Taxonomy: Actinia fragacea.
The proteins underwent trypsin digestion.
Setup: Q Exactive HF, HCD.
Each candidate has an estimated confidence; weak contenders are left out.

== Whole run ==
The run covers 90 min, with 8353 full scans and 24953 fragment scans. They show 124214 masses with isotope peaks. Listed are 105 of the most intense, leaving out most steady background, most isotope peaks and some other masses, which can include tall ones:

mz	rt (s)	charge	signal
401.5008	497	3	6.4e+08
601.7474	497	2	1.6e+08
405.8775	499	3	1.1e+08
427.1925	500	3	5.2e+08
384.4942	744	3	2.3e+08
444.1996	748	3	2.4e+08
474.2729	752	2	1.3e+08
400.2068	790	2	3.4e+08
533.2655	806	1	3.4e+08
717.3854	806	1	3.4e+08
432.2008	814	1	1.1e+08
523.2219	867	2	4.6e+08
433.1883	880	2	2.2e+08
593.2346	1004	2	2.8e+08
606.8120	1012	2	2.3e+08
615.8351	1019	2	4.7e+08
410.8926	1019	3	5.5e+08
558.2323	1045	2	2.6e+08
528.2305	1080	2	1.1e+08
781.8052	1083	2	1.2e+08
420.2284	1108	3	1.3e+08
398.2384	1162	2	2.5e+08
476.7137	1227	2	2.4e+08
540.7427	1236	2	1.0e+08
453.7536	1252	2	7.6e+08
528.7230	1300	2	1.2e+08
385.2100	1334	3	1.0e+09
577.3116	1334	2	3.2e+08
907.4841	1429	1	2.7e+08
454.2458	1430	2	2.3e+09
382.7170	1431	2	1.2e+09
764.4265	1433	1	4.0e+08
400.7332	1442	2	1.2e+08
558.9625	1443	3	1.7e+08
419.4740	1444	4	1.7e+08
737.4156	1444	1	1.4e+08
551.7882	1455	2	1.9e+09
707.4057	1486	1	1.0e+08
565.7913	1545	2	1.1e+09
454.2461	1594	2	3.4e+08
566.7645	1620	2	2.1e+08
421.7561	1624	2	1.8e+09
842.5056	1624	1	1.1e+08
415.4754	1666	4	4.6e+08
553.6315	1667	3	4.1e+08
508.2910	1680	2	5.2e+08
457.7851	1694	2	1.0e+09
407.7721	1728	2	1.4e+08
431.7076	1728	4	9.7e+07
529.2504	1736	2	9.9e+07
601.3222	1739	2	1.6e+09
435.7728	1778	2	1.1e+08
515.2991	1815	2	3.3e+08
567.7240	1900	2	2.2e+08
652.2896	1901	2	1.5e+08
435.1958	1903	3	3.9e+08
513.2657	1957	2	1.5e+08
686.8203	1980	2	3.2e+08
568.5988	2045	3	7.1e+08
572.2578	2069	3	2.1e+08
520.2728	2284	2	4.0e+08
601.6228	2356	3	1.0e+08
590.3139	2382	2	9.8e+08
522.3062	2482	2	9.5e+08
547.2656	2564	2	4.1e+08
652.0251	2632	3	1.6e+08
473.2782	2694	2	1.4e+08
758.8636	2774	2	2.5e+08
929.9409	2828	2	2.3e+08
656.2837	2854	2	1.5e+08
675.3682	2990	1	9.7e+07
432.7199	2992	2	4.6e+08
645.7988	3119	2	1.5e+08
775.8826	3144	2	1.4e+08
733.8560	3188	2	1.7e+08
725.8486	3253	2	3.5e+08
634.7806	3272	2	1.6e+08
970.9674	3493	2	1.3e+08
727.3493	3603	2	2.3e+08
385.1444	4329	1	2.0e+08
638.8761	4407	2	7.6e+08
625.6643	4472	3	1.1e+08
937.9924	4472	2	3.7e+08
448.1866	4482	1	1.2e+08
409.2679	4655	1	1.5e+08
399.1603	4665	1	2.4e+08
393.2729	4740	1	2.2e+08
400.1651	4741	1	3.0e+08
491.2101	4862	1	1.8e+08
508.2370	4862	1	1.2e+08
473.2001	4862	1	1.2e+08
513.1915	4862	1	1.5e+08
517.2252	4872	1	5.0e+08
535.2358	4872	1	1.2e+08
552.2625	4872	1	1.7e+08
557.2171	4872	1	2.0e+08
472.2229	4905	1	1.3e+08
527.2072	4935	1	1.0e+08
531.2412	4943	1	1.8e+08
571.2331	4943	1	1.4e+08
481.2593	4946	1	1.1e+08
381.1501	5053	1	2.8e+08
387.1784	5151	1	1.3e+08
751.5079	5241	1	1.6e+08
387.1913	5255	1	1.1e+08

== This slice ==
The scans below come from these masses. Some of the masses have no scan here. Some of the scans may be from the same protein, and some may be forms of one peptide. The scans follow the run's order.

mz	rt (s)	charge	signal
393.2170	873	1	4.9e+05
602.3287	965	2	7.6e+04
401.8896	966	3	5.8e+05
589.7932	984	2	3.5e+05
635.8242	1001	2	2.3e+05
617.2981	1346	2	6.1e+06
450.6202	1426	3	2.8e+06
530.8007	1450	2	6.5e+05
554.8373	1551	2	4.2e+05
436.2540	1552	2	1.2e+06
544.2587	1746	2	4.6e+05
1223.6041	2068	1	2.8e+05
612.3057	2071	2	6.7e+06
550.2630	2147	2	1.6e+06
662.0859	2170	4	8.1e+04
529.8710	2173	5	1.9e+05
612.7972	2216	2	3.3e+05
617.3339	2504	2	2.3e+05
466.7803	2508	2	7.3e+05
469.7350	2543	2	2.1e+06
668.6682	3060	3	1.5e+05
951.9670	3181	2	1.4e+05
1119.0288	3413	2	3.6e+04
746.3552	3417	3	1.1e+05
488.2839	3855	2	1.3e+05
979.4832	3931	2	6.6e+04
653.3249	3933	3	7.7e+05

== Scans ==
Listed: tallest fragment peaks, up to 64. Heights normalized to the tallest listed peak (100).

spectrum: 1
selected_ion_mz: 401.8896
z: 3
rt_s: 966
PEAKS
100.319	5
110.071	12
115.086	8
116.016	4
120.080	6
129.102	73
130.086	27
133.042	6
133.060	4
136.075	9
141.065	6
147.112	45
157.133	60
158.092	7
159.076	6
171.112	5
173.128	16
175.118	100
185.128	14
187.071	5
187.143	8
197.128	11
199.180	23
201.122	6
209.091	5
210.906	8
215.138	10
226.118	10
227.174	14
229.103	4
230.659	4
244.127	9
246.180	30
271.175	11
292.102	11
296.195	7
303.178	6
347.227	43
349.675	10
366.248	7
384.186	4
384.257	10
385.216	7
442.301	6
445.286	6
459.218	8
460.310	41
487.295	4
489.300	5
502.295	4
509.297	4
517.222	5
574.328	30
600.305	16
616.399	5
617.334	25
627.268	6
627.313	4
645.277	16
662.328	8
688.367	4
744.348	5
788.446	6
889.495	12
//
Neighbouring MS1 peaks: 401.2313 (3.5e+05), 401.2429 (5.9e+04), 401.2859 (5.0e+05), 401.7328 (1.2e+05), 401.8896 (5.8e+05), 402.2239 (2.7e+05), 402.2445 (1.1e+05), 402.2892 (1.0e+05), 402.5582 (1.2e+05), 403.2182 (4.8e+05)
Fragment annotation: y_1-H2O = 129.10; y_1-NH3 = 130.09; y_1 = 147.11; a_2 = 159.08; b_2 = 187.07; y_4^2+ = 230.66; y_2 = 246.18; y_3 = 347.23; y_4-H2O = 442.30; y_4 = 460.31; y_10^2+ = 509.30; y_6 = 616.40; b_7-H2O = 627.27; b_7 = 645.28; b_8 = 744.35; y_8 = 788.45; y_9 = 889.50
Ranked matches:
  ADKTGDGVITVK 0.99
Protein: Calcyphosin-like protein (LOC116299150, A0A6P8ICR7, Actinia tenebrosa)

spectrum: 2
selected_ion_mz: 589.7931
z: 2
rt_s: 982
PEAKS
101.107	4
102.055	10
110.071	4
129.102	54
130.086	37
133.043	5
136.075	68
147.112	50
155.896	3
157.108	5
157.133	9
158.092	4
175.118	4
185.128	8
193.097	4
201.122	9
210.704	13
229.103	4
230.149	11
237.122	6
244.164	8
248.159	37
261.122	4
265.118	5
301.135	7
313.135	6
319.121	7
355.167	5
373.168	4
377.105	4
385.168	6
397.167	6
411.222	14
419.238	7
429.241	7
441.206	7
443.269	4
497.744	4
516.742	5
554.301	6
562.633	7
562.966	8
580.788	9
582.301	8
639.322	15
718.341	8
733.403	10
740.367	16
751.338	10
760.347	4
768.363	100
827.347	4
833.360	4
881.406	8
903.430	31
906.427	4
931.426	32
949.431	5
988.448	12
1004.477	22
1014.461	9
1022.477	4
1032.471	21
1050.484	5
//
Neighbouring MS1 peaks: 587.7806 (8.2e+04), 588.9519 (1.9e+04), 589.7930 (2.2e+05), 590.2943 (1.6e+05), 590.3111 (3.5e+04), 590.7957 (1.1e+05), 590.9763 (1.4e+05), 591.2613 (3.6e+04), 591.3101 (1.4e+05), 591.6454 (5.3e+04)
Fragment annotation: K immonium = 101.11; E immonium = 102.06; y_1-H2O = 129.10; y_1-NH3 = 130.09; Y immonium = 136.08; y_1 = 147.11; y_2-H2O = 230.15; internal YT-CO = 237.12; y_2 = 248.16; internal YT = 265.12; y_3 = 411.22; b_3 = 419.24; b_8^2+ = 516.74; p-H2O^2+ = 580.79; b_4 = 582.30; b_5 = 639.32; a_6 = 740.37; b_6-NH3 = 751.34; y_6 = 760.35; b_6 = 768.36; a_7 = 903.43; b_7 = 931.43; a_8 = 1004.48; b_8-H2O = 1014.46; y_8 = 1022.48; b_8 = 1032.47
Ranked matches:
  RYVYGEYTK 0.99
Protein: Uncharacterized protein LOC116297518 (LOC116297518, A0A6P8I943, Actinia tenebrosa)

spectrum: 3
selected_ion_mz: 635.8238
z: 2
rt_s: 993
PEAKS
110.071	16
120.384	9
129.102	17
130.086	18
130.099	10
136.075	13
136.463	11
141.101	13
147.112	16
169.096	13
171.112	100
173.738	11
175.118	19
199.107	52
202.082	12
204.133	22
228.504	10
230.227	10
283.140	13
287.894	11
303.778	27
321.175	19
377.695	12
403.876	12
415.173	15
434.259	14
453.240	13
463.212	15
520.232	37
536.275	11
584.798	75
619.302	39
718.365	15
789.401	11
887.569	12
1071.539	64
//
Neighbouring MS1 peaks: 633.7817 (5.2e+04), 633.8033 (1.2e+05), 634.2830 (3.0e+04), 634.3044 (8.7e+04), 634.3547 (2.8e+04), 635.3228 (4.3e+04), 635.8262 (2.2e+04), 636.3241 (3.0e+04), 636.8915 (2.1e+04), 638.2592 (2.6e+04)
Fragment annotation: nothing assigned
Ranked matches: unassigned

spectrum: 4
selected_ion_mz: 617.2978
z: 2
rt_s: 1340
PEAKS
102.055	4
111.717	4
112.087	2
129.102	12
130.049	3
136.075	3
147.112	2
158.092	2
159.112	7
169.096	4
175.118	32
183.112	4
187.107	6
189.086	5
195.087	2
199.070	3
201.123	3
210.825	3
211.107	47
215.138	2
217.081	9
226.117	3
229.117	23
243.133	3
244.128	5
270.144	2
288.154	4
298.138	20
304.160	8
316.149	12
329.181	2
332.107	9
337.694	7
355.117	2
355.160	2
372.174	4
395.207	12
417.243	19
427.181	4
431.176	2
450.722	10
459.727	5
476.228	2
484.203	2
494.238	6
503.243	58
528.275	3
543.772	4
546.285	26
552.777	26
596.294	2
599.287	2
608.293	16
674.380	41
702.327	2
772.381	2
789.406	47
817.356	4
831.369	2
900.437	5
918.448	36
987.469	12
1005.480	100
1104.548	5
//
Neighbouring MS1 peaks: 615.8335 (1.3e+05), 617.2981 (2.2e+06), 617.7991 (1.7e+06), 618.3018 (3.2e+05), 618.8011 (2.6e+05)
Fragment annotation: a_1 = 102.06; R-NH3 immonium = 112.09; b_1 = 130.05; y_1-NH3 = 158.09; internal VS-CO = 159.11; internal VS-H2O = 169.10; y_1 = 175.12; internal VS = 187.11; internal SE-CO = 189.09; internal SE-H2O = 199.07; a_2 = 201.12; b_2-H2O = 211.11; internal EL-CO = 215.14; internal SE = 217.08; b_2 = 229.12; internal EL = 243.13; internal DK = 244.13; a_3 = 288.15; b_3-H2O = 298.14; y_2 = 304.16; b_3 = 316.15; y_5-NH3^2+ = 329.18; internal SED = 332.11; y_5^2+ = 337.69; internal ELE = 372.17; y_6^2+ = 395.21; y_3 = 417.24; b_4-H2O = 427.18; internal VSED = 431.18; y_7-H2O^2+ = 450.72; y_7^2+ = 459.73; y_8-H2O^2+ = 494.24; y_8^2+ = 503.24; y_4-H2O = 528.28; y_9-H2O^2+ = 543.77; y_4 = 546.29; y_9^2+ = 552.78; p-H2O^2+ = 608.29; y_5 = 674.38; y_6-NH3 = 772.38; y_6 = 789.41; b_7 = 817.36; y_7-H2O = 900.44; y_7 = 918.45; y_8-H2O = 987.47; y_8 = 1005.48; y_9 = 1104.55
Ranked matches:
  (+42.01)-SVSEDKELER 0.99
Protein: Calcyphosin-like protein (LOC116299150, A0A6P8ICR7, Actinia tenebrosa)

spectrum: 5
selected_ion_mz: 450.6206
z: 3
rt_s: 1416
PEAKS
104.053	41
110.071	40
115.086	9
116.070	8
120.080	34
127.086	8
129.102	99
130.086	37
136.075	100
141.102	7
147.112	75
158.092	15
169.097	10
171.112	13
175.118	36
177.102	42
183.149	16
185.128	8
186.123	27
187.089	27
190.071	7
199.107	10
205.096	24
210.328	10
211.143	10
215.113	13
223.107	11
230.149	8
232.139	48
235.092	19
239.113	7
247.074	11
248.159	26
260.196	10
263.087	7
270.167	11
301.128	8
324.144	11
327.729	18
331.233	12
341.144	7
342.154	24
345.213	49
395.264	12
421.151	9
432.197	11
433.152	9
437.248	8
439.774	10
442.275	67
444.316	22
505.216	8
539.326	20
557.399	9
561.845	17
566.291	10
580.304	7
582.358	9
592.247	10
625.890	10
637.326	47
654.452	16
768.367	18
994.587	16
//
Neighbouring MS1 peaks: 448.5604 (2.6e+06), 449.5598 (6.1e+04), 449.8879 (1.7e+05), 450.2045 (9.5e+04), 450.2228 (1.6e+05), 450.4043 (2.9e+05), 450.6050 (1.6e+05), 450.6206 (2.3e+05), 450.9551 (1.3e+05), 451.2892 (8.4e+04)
Fragment annotation: y_1-H2O = 129.10; y_1-NH3 = 130.09; y_1 = 147.11; b_2-NH3 = 211.14; y_2 = 260.20; y_6^2+ = 327.73; y_3 = 331.23; y_4 = 444.32; y_5 = 557.40; y_10^2+ = 561.85; b_5 = 582.36; y_11^2+ = 625.89; y_6 = 654.45; y_9 = 994.59
Ranked matches:
  VKKPENPLIAIK 0.99
Protein: RNA-binding protein 25-like isoform X1 (LOC116309075, A0A6P8J6Q8, Actinia tenebrosa)

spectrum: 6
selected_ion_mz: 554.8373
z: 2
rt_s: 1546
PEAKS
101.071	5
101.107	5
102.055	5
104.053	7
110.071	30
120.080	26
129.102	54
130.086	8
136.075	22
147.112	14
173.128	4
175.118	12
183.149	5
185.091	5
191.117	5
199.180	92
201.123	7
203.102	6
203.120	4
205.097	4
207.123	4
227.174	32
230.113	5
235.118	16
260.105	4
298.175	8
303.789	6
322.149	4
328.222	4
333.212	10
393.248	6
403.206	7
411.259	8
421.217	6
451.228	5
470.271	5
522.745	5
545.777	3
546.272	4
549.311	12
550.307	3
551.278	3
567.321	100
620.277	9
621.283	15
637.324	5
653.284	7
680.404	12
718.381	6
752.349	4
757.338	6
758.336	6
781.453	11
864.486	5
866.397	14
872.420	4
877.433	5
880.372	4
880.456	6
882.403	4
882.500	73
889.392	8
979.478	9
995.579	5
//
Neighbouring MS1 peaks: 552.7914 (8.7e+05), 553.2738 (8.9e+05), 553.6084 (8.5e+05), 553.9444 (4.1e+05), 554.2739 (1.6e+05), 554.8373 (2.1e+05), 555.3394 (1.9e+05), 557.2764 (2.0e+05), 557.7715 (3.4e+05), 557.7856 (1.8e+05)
Fragment annotation: K immonium = 101.11; H immonium = 110.07; y_1-H2O = 129.10; y_1-NH3 = 130.09; y_1 = 147.11; internal TT-H2O = 185.09; a_2 = 199.18; internal TT = 203.10; internal PH-CO = 207.12; b_2 = 227.17; internal PH = 235.12; internal PHS = 322.15; b_3 = 328.22; y_3 = 333.21; b_4-H2O = 411.26; internal PHSV = 421.22; y_4 = 470.27; y_5-H2O = 549.31; y_5 = 567.32; y_6 = 680.40; y_7 = 781.45; y_8-H2O = 864.49; y_8 = 882.50; y_9 = 995.58
Ranked matches:
  LITTIPHSVK 0.99
Protein: Uncharacterized protein LOC116289187 (LOC116289187, A0A6P8H6A5, Actinia tenebrosa)
Probable second peptide in the scan: KLNVSDFER (2+, m/z 554.29): y_1 = 175.12; y_3 = 451.23; y_5 = 653.28; y_6 = 752.35; y_7 = 866.40; y_8 = 979.48

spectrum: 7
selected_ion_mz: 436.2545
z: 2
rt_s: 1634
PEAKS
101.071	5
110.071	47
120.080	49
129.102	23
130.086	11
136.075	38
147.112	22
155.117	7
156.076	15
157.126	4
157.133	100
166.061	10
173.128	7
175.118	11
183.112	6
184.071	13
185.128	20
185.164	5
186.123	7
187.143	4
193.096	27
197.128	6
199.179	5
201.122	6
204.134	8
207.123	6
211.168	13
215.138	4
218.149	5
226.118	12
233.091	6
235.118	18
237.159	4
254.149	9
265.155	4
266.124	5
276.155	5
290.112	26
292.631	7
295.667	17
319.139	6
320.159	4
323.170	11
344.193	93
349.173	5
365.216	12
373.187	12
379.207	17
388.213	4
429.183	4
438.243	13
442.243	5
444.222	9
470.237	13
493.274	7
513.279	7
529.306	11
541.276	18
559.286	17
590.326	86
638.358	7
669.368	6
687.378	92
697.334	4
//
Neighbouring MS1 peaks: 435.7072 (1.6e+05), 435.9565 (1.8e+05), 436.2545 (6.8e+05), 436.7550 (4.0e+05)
Fragment annotation: Q immonium = 101.07; F immonium = 120.08; y_1-H2O = 129.10; y_1-NH3 = 130.09; y_1 = 147.11; a_2 = 157.13; b_2 = 185.13; y_2-NH3 = 201.12; y_2 = 218.15; internal PQ = 226.12; y_5^2+ = 295.67; internal PPQ = 323.17; y_6^2+ = 344.19; y_3 = 365.22; internal PQF = 373.19; internal PQFA = 444.22; internal PPQF = 470.24; y_4 = 493.27; internal PPQFA = 541.28; y_5 = 590.33; y_6 = 687.38
Ranked matches:
  ALPPQFAK 0.99
Protein: SH3 domain-binding glutamic acid-rich-like protein 3 (LOC116303172, A0A6P8IQ09, Actinia tenebrosa)

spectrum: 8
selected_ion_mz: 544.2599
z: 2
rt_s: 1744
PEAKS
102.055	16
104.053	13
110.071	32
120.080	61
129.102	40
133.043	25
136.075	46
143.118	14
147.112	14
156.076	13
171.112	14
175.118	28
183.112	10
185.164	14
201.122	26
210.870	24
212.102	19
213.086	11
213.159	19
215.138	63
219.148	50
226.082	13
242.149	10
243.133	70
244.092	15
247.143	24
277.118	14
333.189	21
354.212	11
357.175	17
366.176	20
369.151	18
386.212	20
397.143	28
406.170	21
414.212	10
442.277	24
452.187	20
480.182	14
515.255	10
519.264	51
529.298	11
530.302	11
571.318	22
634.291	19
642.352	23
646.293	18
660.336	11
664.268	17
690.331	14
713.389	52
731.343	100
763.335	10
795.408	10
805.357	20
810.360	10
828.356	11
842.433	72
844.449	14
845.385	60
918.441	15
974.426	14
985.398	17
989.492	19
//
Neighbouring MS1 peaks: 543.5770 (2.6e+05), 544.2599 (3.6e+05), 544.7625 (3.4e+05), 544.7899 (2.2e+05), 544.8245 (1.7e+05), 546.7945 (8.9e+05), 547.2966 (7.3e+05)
Fragment annotation: E immonium = 102.06; y_1 = 175.12; a_2 = 215.14; b_2 = 243.13; y_3 = 333.19; b_3 = 357.18; y_6^2+ = 366.18; y_4 = 519.26; y_5 = 634.29; y_6 = 731.34; y_7-NH3 = 828.36; y_7 = 845.39; y_8 = 974.43
Ranked matches:
  LENPDWTGR 0.99
Protein: NECAP-like protein CG9132 (LOC116286925, A0A6P8HA62, Actinia tenebrosa)

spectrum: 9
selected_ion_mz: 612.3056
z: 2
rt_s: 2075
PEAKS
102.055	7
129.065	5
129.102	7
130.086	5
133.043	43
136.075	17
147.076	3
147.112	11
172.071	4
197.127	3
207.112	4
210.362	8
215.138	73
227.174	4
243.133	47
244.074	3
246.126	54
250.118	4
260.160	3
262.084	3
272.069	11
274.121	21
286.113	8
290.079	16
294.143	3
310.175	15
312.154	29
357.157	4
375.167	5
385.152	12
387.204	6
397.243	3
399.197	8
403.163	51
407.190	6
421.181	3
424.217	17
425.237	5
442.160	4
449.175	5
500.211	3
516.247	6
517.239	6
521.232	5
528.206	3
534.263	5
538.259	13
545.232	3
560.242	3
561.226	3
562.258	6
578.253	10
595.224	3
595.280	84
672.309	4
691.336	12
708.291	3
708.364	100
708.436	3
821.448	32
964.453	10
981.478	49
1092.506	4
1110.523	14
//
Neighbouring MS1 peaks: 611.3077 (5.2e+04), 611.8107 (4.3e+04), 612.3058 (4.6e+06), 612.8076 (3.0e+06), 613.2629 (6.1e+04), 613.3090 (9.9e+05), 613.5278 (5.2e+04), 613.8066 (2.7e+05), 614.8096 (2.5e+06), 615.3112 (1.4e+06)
Fragment annotation: E immonium = 102.06; y_1-H2O = 129.10; y_1-NH3 = 130.09; C(cam) immonium = 133.04; Y immonium = 136.08; y_1 = 147.11; internal GN = 172.07; a_2 = 215.14; internal IL = 227.17; b_2 = 243.13; internal C(+57.02)I-CO = 246.13; internal EC(+57.02)-CO = 262.08; internal EC(+57.02)-H2O = 272.07; internal C(+57.02)I = 274.12; internal GNN = 286.11; internal EC(+57.02) = 290.08; y_2 = 310.18; a_3 = 375.17; b_3-H2O = 385.15; internal C(+57.02)IL = 387.20; internal LGNN = 399.20; b_3 = 403.16; y_3-NH3 = 407.19; y_3 = 424.22; internal GNNY = 449.18; b_4 = 516.25; y_4-NH3 = 521.23; y_4 = 538.26; y_5-NH3 = 578.25; y_5 = 595.28; y_6-NH3 = 691.34; y_6 = 708.36; y_7 = 821.45; y_8-NH3 = 964.45; y_8 = 981.48; y_9-H2O = 1092.51; y_9 = 1110.52
Ranked matches:
  IEC(+57.02)ILGNNYK 0.99
Protein: SH3 domain-binding glutamic acid-rich-like protein 3 (LOC116303172, A0A6P8IQ09, Actinia tenebrosa)

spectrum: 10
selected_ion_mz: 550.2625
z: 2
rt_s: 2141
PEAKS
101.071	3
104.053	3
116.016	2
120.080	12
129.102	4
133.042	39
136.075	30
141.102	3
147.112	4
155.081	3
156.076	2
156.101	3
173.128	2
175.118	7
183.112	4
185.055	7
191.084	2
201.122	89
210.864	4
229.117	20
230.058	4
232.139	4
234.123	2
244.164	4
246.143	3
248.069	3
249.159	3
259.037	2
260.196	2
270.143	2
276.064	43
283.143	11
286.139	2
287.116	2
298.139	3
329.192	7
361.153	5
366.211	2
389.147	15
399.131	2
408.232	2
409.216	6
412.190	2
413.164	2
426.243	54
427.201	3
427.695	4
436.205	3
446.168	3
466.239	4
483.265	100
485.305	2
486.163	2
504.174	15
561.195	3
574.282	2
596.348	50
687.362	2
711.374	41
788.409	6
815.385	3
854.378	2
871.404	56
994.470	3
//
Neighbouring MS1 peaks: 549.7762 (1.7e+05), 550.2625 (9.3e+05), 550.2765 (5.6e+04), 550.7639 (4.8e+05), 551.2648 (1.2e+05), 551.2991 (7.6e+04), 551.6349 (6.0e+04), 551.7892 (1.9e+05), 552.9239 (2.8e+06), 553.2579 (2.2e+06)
Fragment annotation: C(cam) immonium = 133.04; internal GP = 155.08; y_1 = 175.12; a_2 = 201.12; b_2 = 229.12; y_2 = 232.14; internal C(+57.02)D-CO = 248.07; internal C(+57.02)D = 276.06; internal DLG = 286.14; y_3 = 329.19; a_3 = 361.15; b_3 = 389.15; y_4-H2O = 408.23; y_4-NH3 = 409.22; y_4 = 426.24; y_8-H2O^2+ = 427.20; y_8-NH3^2+ = 427.70; y_8^2+ = 436.21; internal C(+57.02)DLG = 446.17; y_5-NH3 = 466.24; y_5 = 483.27; b_4-H2O = 486.16; b_4 = 504.17; y_6 = 596.35; y_7 = 711.37; y_8-NH3 = 854.38; y_8 = 871.40
Ranked matches:
  DIC(+57.02)DLGPPGR 0.99
Protein: Uncharacterized protein LOC116297518 (LOC116297518, A0A6P8I943, Actinia tenebrosa)

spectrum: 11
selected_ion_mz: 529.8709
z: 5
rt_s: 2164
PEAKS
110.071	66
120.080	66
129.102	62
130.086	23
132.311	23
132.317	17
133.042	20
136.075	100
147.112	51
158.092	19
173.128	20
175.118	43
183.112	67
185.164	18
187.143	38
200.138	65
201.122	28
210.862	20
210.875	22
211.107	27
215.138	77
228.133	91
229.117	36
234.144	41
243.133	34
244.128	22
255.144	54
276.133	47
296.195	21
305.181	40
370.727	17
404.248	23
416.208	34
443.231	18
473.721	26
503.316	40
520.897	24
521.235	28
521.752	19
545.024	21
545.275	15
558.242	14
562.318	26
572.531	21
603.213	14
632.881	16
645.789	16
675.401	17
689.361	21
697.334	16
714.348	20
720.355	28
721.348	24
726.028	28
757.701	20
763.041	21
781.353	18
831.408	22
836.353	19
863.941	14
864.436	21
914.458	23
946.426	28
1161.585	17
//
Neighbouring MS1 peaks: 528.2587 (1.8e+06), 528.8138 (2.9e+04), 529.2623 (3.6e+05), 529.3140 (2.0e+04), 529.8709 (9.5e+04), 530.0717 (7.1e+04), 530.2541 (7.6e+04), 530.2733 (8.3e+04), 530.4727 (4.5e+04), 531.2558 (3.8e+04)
Fragment annotation: H immonium = 110.07; y_1-H2O = 129.10; y_1-NH3 = 130.09; Y immonium = 136.08; y_1 = 147.11; a_2 = 200.14; b_2-NH3 = 211.11; b_2 = 228.13; y_2 = 234.14; y_3 = 305.18; y_4 = 404.25; y_5 = 503.32; y_13^2+ = 721.35; y_20^3+ = 726.03; y_16^2+ = 863.94; y_16^2+ isotope = 864.44; y_17^2+ = 914.46
Ranked matches:
  LNIEPNHTTLAGHSYEHDIVVASK 0.90
Protein: Xylose isomerase (LOC116290900, A0A6P8HMK7, Actinia tenebrosa)

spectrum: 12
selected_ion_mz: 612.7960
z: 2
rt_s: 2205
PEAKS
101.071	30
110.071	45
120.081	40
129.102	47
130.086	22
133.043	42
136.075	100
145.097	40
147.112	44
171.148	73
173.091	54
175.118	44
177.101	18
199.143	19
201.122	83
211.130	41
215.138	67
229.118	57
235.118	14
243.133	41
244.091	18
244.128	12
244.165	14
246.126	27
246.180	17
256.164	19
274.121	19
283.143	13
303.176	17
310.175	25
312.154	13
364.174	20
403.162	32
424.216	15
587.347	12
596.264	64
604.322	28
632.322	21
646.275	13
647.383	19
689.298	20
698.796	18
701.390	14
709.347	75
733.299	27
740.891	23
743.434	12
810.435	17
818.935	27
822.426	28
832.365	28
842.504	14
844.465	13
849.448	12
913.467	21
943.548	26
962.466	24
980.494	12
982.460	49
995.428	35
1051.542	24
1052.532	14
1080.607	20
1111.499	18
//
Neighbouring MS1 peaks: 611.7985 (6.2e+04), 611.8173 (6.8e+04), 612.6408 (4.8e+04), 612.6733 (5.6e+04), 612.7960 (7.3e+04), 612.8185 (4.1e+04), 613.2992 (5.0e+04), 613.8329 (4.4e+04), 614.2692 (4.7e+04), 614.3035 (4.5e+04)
Compared with scan 9, this peptide measures about 0.98 Da heavier. Recurring here: that scan's b_2, b_3, y_1, y_2 and y_3. Shifted by that mass: scan 9's y_5 to 596.26, y_6 to 709.35, y_7 to 822.43, y_8 to 982.46, y_9 to 1111.50.
Fragment annotation: y_1-H2O = 129.10; y_1-NH3 = 130.09; C(cam) immonium = 133.04; Y immonium = 136.08; y_1 = 147.11; a_2 = 215.14; b_2 = 243.13; y_2 = 310.18; b_3 = 403.16; y_3 = 424.22; y_5 = 596.26; y_6 = 709.35; y_7 = 822.43; y_8 = 982.46; y_9 = 1111.50
Ranked matches:
  IEC(+57.02)ILGN(+0.98)NYK 0.95
Protein: SH3 domain-binding glutamic acid-rich-like protein 3 (LOC116303172, A0A6P8IQ09, Actinia tenebrosa)

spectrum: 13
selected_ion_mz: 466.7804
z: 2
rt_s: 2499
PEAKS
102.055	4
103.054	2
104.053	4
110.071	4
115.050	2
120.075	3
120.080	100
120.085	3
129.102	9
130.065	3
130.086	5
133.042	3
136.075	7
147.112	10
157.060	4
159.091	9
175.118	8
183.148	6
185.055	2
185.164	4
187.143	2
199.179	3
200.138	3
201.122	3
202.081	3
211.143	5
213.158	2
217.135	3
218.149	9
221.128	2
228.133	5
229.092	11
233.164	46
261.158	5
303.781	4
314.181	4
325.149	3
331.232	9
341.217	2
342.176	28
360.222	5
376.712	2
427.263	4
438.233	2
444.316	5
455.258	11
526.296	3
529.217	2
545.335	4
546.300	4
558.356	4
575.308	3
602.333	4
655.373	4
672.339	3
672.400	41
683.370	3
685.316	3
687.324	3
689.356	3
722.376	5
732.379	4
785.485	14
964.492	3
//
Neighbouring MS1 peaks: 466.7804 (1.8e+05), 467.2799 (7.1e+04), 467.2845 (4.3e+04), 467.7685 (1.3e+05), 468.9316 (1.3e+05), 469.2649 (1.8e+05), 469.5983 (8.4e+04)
Fragment annotation: F immonium = 120.08; y_1-H2O = 129.10; y_1-NH3 = 130.09; y_1 = 147.11; y_2-H2O = 200.14; y_2-NH3 = 201.12; y_2 = 218.15; internal LN = 228.13; internal NN = 229.09; a_2 = 233.16; b_2 = 261.16; y_3 = 331.23; internal NLI = 341.22; internal LNN = 342.18; y_4 = 444.32; internal LNNL = 455.26; y_5 = 558.36; b_5 = 602.33; y_6-NH3 = 655.37; y_6 = 672.40; y_7 = 785.49
Ranked matches:
  FLNNLIAK 0.99
Protein: Uncharacterized protein LOC116289889 (LOC116289889, A0A6P8HJ35, Actinia tenebrosa)

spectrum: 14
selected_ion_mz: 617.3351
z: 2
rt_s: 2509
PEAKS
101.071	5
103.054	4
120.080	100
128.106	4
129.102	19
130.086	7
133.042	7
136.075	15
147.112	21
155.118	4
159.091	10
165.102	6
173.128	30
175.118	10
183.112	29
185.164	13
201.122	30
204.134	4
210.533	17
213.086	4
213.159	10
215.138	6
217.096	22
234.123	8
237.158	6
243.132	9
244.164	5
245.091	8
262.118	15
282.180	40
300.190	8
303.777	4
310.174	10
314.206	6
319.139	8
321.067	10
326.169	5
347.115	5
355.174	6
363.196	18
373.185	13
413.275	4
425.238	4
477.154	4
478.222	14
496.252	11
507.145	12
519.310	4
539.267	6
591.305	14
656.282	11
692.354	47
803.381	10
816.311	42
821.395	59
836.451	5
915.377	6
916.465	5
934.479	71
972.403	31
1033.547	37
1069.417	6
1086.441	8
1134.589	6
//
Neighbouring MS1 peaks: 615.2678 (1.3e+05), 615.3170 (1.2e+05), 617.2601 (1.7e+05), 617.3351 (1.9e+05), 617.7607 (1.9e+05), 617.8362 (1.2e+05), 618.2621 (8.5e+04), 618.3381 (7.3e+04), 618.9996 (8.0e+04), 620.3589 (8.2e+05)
Fragment annotation: a_2 = 173.13; y_1 = 175.12; b_2-H2O = 183.11; internal VL-CO = 185.16; b_2 = 201.12; internal VL = 213.16; internal TI = 215.14; internal LE = 243.13; b_3-H2O = 282.18; b_3 = 300.19; internal TVL = 314.21; y_3 = 363.20; b_4 = 413.28; y_4 = 478.22; y_5 = 591.31; y_6 = 692.35; y_7-H2O = 803.38; y_7 = 821.40; y_8-H2O = 916.47; y_8 = 934.48; y_9 = 1033.55; y_10 = 1134.59
Ranked matches:
  VTVLETIDTSR 0.99
Protein: Uncharacterized protein LOC116306425 isoform X1 (LOC116306425, A0A6P8IYU9, Actinia tenebrosa)

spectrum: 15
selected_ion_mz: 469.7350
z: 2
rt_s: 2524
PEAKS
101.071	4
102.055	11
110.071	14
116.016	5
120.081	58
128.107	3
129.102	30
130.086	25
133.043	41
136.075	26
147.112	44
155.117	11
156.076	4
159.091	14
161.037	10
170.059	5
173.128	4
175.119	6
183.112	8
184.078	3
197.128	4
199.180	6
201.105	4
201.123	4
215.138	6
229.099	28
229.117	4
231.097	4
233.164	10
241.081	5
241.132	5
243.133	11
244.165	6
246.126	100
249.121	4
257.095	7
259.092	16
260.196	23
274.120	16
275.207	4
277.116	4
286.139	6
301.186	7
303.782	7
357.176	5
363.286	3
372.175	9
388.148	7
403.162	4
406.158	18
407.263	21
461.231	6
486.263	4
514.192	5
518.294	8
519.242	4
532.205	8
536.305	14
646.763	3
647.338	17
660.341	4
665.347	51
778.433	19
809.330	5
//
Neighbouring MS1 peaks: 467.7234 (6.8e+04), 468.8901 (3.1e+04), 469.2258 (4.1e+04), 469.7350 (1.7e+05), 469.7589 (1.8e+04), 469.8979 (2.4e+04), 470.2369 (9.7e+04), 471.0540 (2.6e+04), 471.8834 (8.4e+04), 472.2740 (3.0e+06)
Fragment annotation: E immonium = 102.06; F immonium = 120.08; y_1-H2O = 129.10; y_1-NH3 = 130.09; a_1 = 133.04; y_1 = 147.11; internal LE-CO = 215.14; internal EE-CO = 231.10; internal EE-H2O = 241.08; internal LE = 243.13; a_2 = 246.13; internal EF-CO = 249.12; internal EE = 259.09; y_2 = 260.20; b_2 = 274.12; internal EF = 277.12; internal LEE = 372.18; internal EEF-H2O = 388.15; b_3 = 403.16; internal EEF = 406.16; y_3 = 407.26; b_4-H2O = 514.19; y_4-H2O = 518.29; internal LEEF = 519.24; b_4 = 532.21; y_4 = 536.31; y_5-H2O = 647.34; y_5 = 665.35; y_6 = 778.43
Ranked matches:
  C(+57.02)LEEFLK 0.99
Protein: Calcyphosin-like protein (LOC116299150, A0A6P8ICR7, Actinia tenebrosa)

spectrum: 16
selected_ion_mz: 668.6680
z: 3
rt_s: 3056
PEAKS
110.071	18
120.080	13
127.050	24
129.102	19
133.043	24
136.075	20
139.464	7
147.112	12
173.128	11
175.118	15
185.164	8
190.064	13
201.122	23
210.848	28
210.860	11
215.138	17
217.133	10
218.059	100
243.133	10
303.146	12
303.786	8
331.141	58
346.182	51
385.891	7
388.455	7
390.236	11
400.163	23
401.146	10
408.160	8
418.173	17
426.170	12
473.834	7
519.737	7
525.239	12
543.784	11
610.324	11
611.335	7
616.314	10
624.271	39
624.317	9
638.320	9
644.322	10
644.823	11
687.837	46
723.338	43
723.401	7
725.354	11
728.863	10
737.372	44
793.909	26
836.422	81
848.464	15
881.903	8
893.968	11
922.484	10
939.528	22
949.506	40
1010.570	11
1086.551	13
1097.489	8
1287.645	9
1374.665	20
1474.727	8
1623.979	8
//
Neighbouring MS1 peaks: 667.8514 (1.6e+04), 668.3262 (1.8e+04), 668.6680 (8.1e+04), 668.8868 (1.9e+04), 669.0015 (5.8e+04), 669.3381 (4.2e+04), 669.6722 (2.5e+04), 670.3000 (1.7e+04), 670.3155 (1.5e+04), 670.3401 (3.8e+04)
Fragment annotation: nothing assigned
Ranked matches: not identified

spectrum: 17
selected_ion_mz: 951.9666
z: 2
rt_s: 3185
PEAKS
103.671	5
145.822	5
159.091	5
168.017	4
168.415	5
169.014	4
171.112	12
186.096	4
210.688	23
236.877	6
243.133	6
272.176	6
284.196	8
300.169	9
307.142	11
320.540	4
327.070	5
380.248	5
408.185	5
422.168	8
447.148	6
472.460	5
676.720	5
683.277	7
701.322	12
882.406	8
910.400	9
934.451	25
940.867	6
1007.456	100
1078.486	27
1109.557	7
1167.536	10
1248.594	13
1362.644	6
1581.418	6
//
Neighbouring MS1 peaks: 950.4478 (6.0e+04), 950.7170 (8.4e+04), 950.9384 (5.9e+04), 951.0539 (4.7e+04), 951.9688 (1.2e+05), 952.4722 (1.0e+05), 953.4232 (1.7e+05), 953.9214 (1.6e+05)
Fragment annotation: b_2 = 171.11; internal IE = 243.13; b_3 = 284.20; y_2 = 307.14; y_3 = 422.17; y_5 = 683.28; y_8 = 910.40; y_9 = 1007.46; y_10 = 1078.49; y_12 = 1248.59; y_13 = 1362.64
Ranked matches:
  AVIEQNGLAPGGLNFDC(+57.02)K 0.99
Protein: Xylose isomerase (LOC116290900, A0A6P8HMK7, Actinia tenebrosa)

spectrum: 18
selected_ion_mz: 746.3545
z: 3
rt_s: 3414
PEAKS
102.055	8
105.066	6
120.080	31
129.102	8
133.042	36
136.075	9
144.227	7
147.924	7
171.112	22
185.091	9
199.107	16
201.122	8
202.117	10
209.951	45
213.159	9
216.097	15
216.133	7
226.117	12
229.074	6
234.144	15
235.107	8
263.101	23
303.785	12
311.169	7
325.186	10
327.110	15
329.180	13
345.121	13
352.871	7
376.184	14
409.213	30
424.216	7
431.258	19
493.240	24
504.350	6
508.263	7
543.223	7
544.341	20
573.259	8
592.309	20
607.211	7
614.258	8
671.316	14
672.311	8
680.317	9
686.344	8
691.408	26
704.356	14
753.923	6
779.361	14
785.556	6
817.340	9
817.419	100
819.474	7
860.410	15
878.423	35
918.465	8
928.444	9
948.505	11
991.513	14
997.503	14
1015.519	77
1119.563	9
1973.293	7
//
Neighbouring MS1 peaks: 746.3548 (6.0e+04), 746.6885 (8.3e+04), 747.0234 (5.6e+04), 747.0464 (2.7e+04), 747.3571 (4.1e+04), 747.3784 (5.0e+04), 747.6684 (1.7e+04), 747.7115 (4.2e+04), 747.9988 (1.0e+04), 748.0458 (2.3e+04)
Fragment annotation: F immonium = 120.08; y_1-H2O = 129.10; C(cam) immonium = 133.04; internal PT-CO = 171.11; internal SP = 185.09; internal PT = 199.11; internal IS = 201.12; internal SQ = 216.10; y_2-H2O = 216.13; internal PQ = 226.12; y_2 = 234.14; a_2 = 235.11; b_2 = 263.10; internal ISQ-H2O = 311.17; internal PQV = 325.19; internal PSC(+57.02)-H2O = 327.11; internal ISQ = 329.18; internal PSC(+57.02) = 345.12; b_3 = 376.18; y_7^2+ = 409.21; internal PTPQ = 424.22; y_4 = 493.24; y_9^2+ = 508.26; internal PSC(+57.02)PT = 543.22; b_5-H2O = 573.26; y_5 = 592.31; y_12-H2O^2+ = 671.32; y_12^2+ = 680.32; b_6-H2O = 686.34; b_6 = 704.36; y_7 = 817.42; b_8-H2O = 860.41; b_8 = 878.42; y_8 = 918.47; y_9-H2O = 997.50; y_9 = 1015.52
Ranked matches:
  FDISQLSSPSC(+57.02)PTPQVC(+57.02)VSK 0.99
Protein: Choline transporter-like protein (LOC116308009, A0A6P8J2K5, Actinia tenebrosa)

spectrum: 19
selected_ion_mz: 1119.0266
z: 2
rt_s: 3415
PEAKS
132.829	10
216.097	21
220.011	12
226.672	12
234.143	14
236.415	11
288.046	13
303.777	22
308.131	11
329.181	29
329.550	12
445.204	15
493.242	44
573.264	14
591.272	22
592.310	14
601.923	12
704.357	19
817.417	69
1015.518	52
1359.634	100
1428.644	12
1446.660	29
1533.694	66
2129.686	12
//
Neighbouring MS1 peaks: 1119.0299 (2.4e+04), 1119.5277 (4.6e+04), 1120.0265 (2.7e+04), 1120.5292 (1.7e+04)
The same neutral mass as scan 18, in a different charge state and at about the same time. The peaks in common include scan 18's b_6, y_2, y_4, y_5, y_7 and y_9.
Fragment annotation: internal SQ = 216.10; y_2 = 234.14; internal ISQ = 329.18; b_4-H2O = 445.20; y_4 = 493.24; b_5-H2O = 573.26; b_5 = 591.27; y_5 = 592.31; b_6 = 704.36; y_7 = 817.42; y_9 = 1015.52; y_12 = 1359.63; y_13-H2O = 1428.64; y_13 = 1446.66; y_14 = 1533.69
Ranked matches:
  FDISQLSSPSC(+57.02)PTPQVC(+57.02)VSK 0.90
Protein: Choline transporter-like protein (LOC116308009, A0A6P8J2K5, Actinia tenebrosa)

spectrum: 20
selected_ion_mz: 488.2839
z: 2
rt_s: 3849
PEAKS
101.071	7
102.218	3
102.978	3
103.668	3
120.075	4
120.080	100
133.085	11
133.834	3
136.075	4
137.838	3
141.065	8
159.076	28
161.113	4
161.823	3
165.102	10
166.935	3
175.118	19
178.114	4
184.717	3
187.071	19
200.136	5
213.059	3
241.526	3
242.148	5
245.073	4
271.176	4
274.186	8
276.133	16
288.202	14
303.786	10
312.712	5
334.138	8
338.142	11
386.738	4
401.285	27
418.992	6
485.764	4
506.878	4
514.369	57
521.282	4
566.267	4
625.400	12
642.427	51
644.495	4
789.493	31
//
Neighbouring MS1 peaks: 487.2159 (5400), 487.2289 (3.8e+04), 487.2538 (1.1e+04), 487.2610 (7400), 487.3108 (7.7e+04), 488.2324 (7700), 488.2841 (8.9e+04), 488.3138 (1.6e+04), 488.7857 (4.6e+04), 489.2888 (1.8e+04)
Fragment annotation: Q immonium = 101.07; F immonium = 120.08; a_2 = 159.08; y_1 = 175.12; b_2 = 187.07; internal QL = 242.15; y_2-NH3 = 271.18; internal FQ = 276.13; y_2 = 288.20; b_3 = 334.14; y_6-NH3^2+ = 386.74; y_3 = 401.29; y_4 = 514.37; y_5-NH3 = 625.40; y_5 = 642.43; y_6 = 789.49
Ranked matches:
  DAFQLLLR 0.99
Protein: Choline transporter-like protein (LOC116308009, A0A6P8J2K5, Actinia tenebrosa)

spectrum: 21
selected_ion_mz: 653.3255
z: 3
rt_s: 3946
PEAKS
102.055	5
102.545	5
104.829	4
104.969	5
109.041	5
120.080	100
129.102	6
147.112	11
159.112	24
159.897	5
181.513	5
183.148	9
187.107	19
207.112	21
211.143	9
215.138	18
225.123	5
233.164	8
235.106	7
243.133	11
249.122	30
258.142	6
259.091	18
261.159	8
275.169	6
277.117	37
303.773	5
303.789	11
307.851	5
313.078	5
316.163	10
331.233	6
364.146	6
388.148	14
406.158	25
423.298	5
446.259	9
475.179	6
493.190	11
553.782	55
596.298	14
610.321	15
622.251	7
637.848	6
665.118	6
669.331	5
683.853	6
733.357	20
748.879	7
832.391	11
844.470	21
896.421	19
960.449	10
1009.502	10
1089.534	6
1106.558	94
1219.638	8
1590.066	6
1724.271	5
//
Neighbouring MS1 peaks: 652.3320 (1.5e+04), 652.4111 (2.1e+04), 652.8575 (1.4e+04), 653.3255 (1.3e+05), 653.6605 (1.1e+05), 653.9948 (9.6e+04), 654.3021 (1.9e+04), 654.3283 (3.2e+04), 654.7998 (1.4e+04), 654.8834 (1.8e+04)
Fragment annotation: E immonium = 102.06; F immonium = 120.08; y_1-H2O = 129.10; y_1 = 147.11; a_2 = 159.11; internal LP-CO = 183.15; b_2 = 187.11; internal SF-CO = 207.11; internal LP = 211.14; internal FL-CO = 233.16; internal SF = 235.11; internal FE-CO = 249.12; y_2-NH3 = 258.14; internal EE = 259.09; internal FL = 261.16; y_2 = 275.17; internal FE = 277.12; b_3-H2O = 316.16; internal SFE = 364.15; internal FEE-H2O = 388.15; internal FEE = 406.16; internal SFEE = 493.19; y_9^2+ = 553.78; y_5 = 596.30; y_10^2+ = 610.32; internal PIYHSA = 669.33; y_11^2+ = 683.85; y_6 = 733.36; y_7 = 896.42; y_8 = 1009.50; y_9-NH3 = 1089.53; y_9 = 1106.56; y_10 = 1219.64
Ranked matches:
  VSFEEFLPIYHSAYQK 0.99
Protein: Myosin-2 essential light chain-like (LOC116297489, A0A6P8I212, Actinia tenebrosa)

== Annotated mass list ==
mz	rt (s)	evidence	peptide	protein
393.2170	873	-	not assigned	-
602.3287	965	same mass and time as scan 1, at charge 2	ADKTGDGVITVK	Calcyphosin-like protein (A0A6P8ICR7)
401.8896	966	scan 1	ADKTGDGVITVK	Calcyphosin-like protein (A0A6P8ICR7)
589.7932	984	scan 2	RYVYGEYTK	Uncharacterized protein LOC116297518 (A0A6P8I943)
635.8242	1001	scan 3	not assigned	-
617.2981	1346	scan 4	(+42.01)-SVSEDKELER	Calcyphosin-like protein (A0A6P8ICR7)
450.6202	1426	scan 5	VKKPENPLIAIK	RNA-binding protein 25-like isoform X1 (A0A6P8J6Q8)
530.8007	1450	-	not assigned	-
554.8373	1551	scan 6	LITTIPHSVK	Uncharacterized protein LOC116289187 (A0A6P8H6A5)
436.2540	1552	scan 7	ALPPQFAK	SH3 domain-binding glutamic acid-rich-like protein 3 (A0A6P8IQ09)
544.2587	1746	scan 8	LENPDWTGR	NECAP-like protein CG9132 (A0A6P8HA62)
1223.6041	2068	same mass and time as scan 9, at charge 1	IEC(+57.02)ILGNNYK	SH3 domain-binding glutamic acid-rich-like protein 3 (A0A6P8IQ09)
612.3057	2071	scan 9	IEC(+57.02)ILGNNYK	SH3 domain-binding glutamic acid-rich-like protein 3 (A0A6P8IQ09)
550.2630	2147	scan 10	DIC(+57.02)DLGPPGR	Uncharacterized protein LOC116297518 (A0A6P8I943)
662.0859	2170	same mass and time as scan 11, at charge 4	LNIEPNHTTLAGHSYEHDIVVASK	Xylose isomerase (A0A6P8HMK7)
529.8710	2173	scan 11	LNIEPNHTTLAGHSYEHDIVVASK	Xylose isomerase (A0A6P8HMK7)
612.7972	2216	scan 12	IEC(+57.02)ILGN(+0.98)NYK	SH3 domain-binding glutamic acid-rich-like protein 3 (A0A6P8IQ09)
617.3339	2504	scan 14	VTVLETIDTSR	Uncharacterized protein LOC116306425 isoform X1 (A0A6P8IYU9)
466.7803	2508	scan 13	FLNNLIAK	Uncharacterized protein LOC116289889 (A0A6P8HJ35)
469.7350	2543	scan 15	C(+57.02)LEEFLK	Calcyphosin-like protein (A0A6P8ICR7)
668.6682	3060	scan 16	not assigned	-
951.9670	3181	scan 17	AVIEQNGLAPGGLNFDC(+57.02)K	Xylose isomerase (A0A6P8HMK7)
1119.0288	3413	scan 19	FDISQLSSPSC(+57.02)PTPQVC(+57.02)VSK	Choline transporter-like protein (A0A6P8J2K5)
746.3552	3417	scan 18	FDISQLSSPSC(+57.02)PTPQVC(+57.02)VSK	Choline transporter-like protein (A0A6P8J2K5)
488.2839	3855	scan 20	DAFQLLLR	Choline transporter-like protein (A0A6P8J2K5)
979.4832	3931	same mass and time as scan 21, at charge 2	VSFEEFLPIYHSAYQK	Myosin-2 essential light chain-like (A0A6P8I212)
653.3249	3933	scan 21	VSFEEFLPIYHSAYQK	Myosin-2 essential light chain-like (A0A6P8I212)

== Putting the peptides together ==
- Scans 1, 4 and 15: 3 peptides of Calcyphosin-like protein (LOC116299150, A0A6P8ICR7, Actinia tenebrosa). These scans cover residues 2-11, 121-132 and 156-162 of its 206 residues.
- Scans 2 and 10: 2 peptides of Uncharacterized protein LOC116297518 (LOC116297518, A0A6P8I943, Actinia tenebrosa). These scans cover residues 23-32 and 188-196 of its 272 residues.
- Scans 7, 9 and 12: 2 peptides of SH3 domain-binding glutamic acid-rich-like protein 3 (LOC116303172, A0A6P8IQ09, Actinia tenebrosa). These scans cover residues 24-33 and 61-68 of its 94 residues.
- Scans 11 and 17: 2 peptides of Xylose isomerase (LOC116290900, A0A6P8HMK7, Actinia tenebrosa). These scans cover residues 285-308 and 344-361 of its 456 residues.
- Scans 18, 19 and 20: 2 peptides of Choline transporter-like protein (LOC116308009, A0A6P8J2K5, Actinia tenebrosa). These scans cover residues 105-124 and 576-583 of its 716 residues.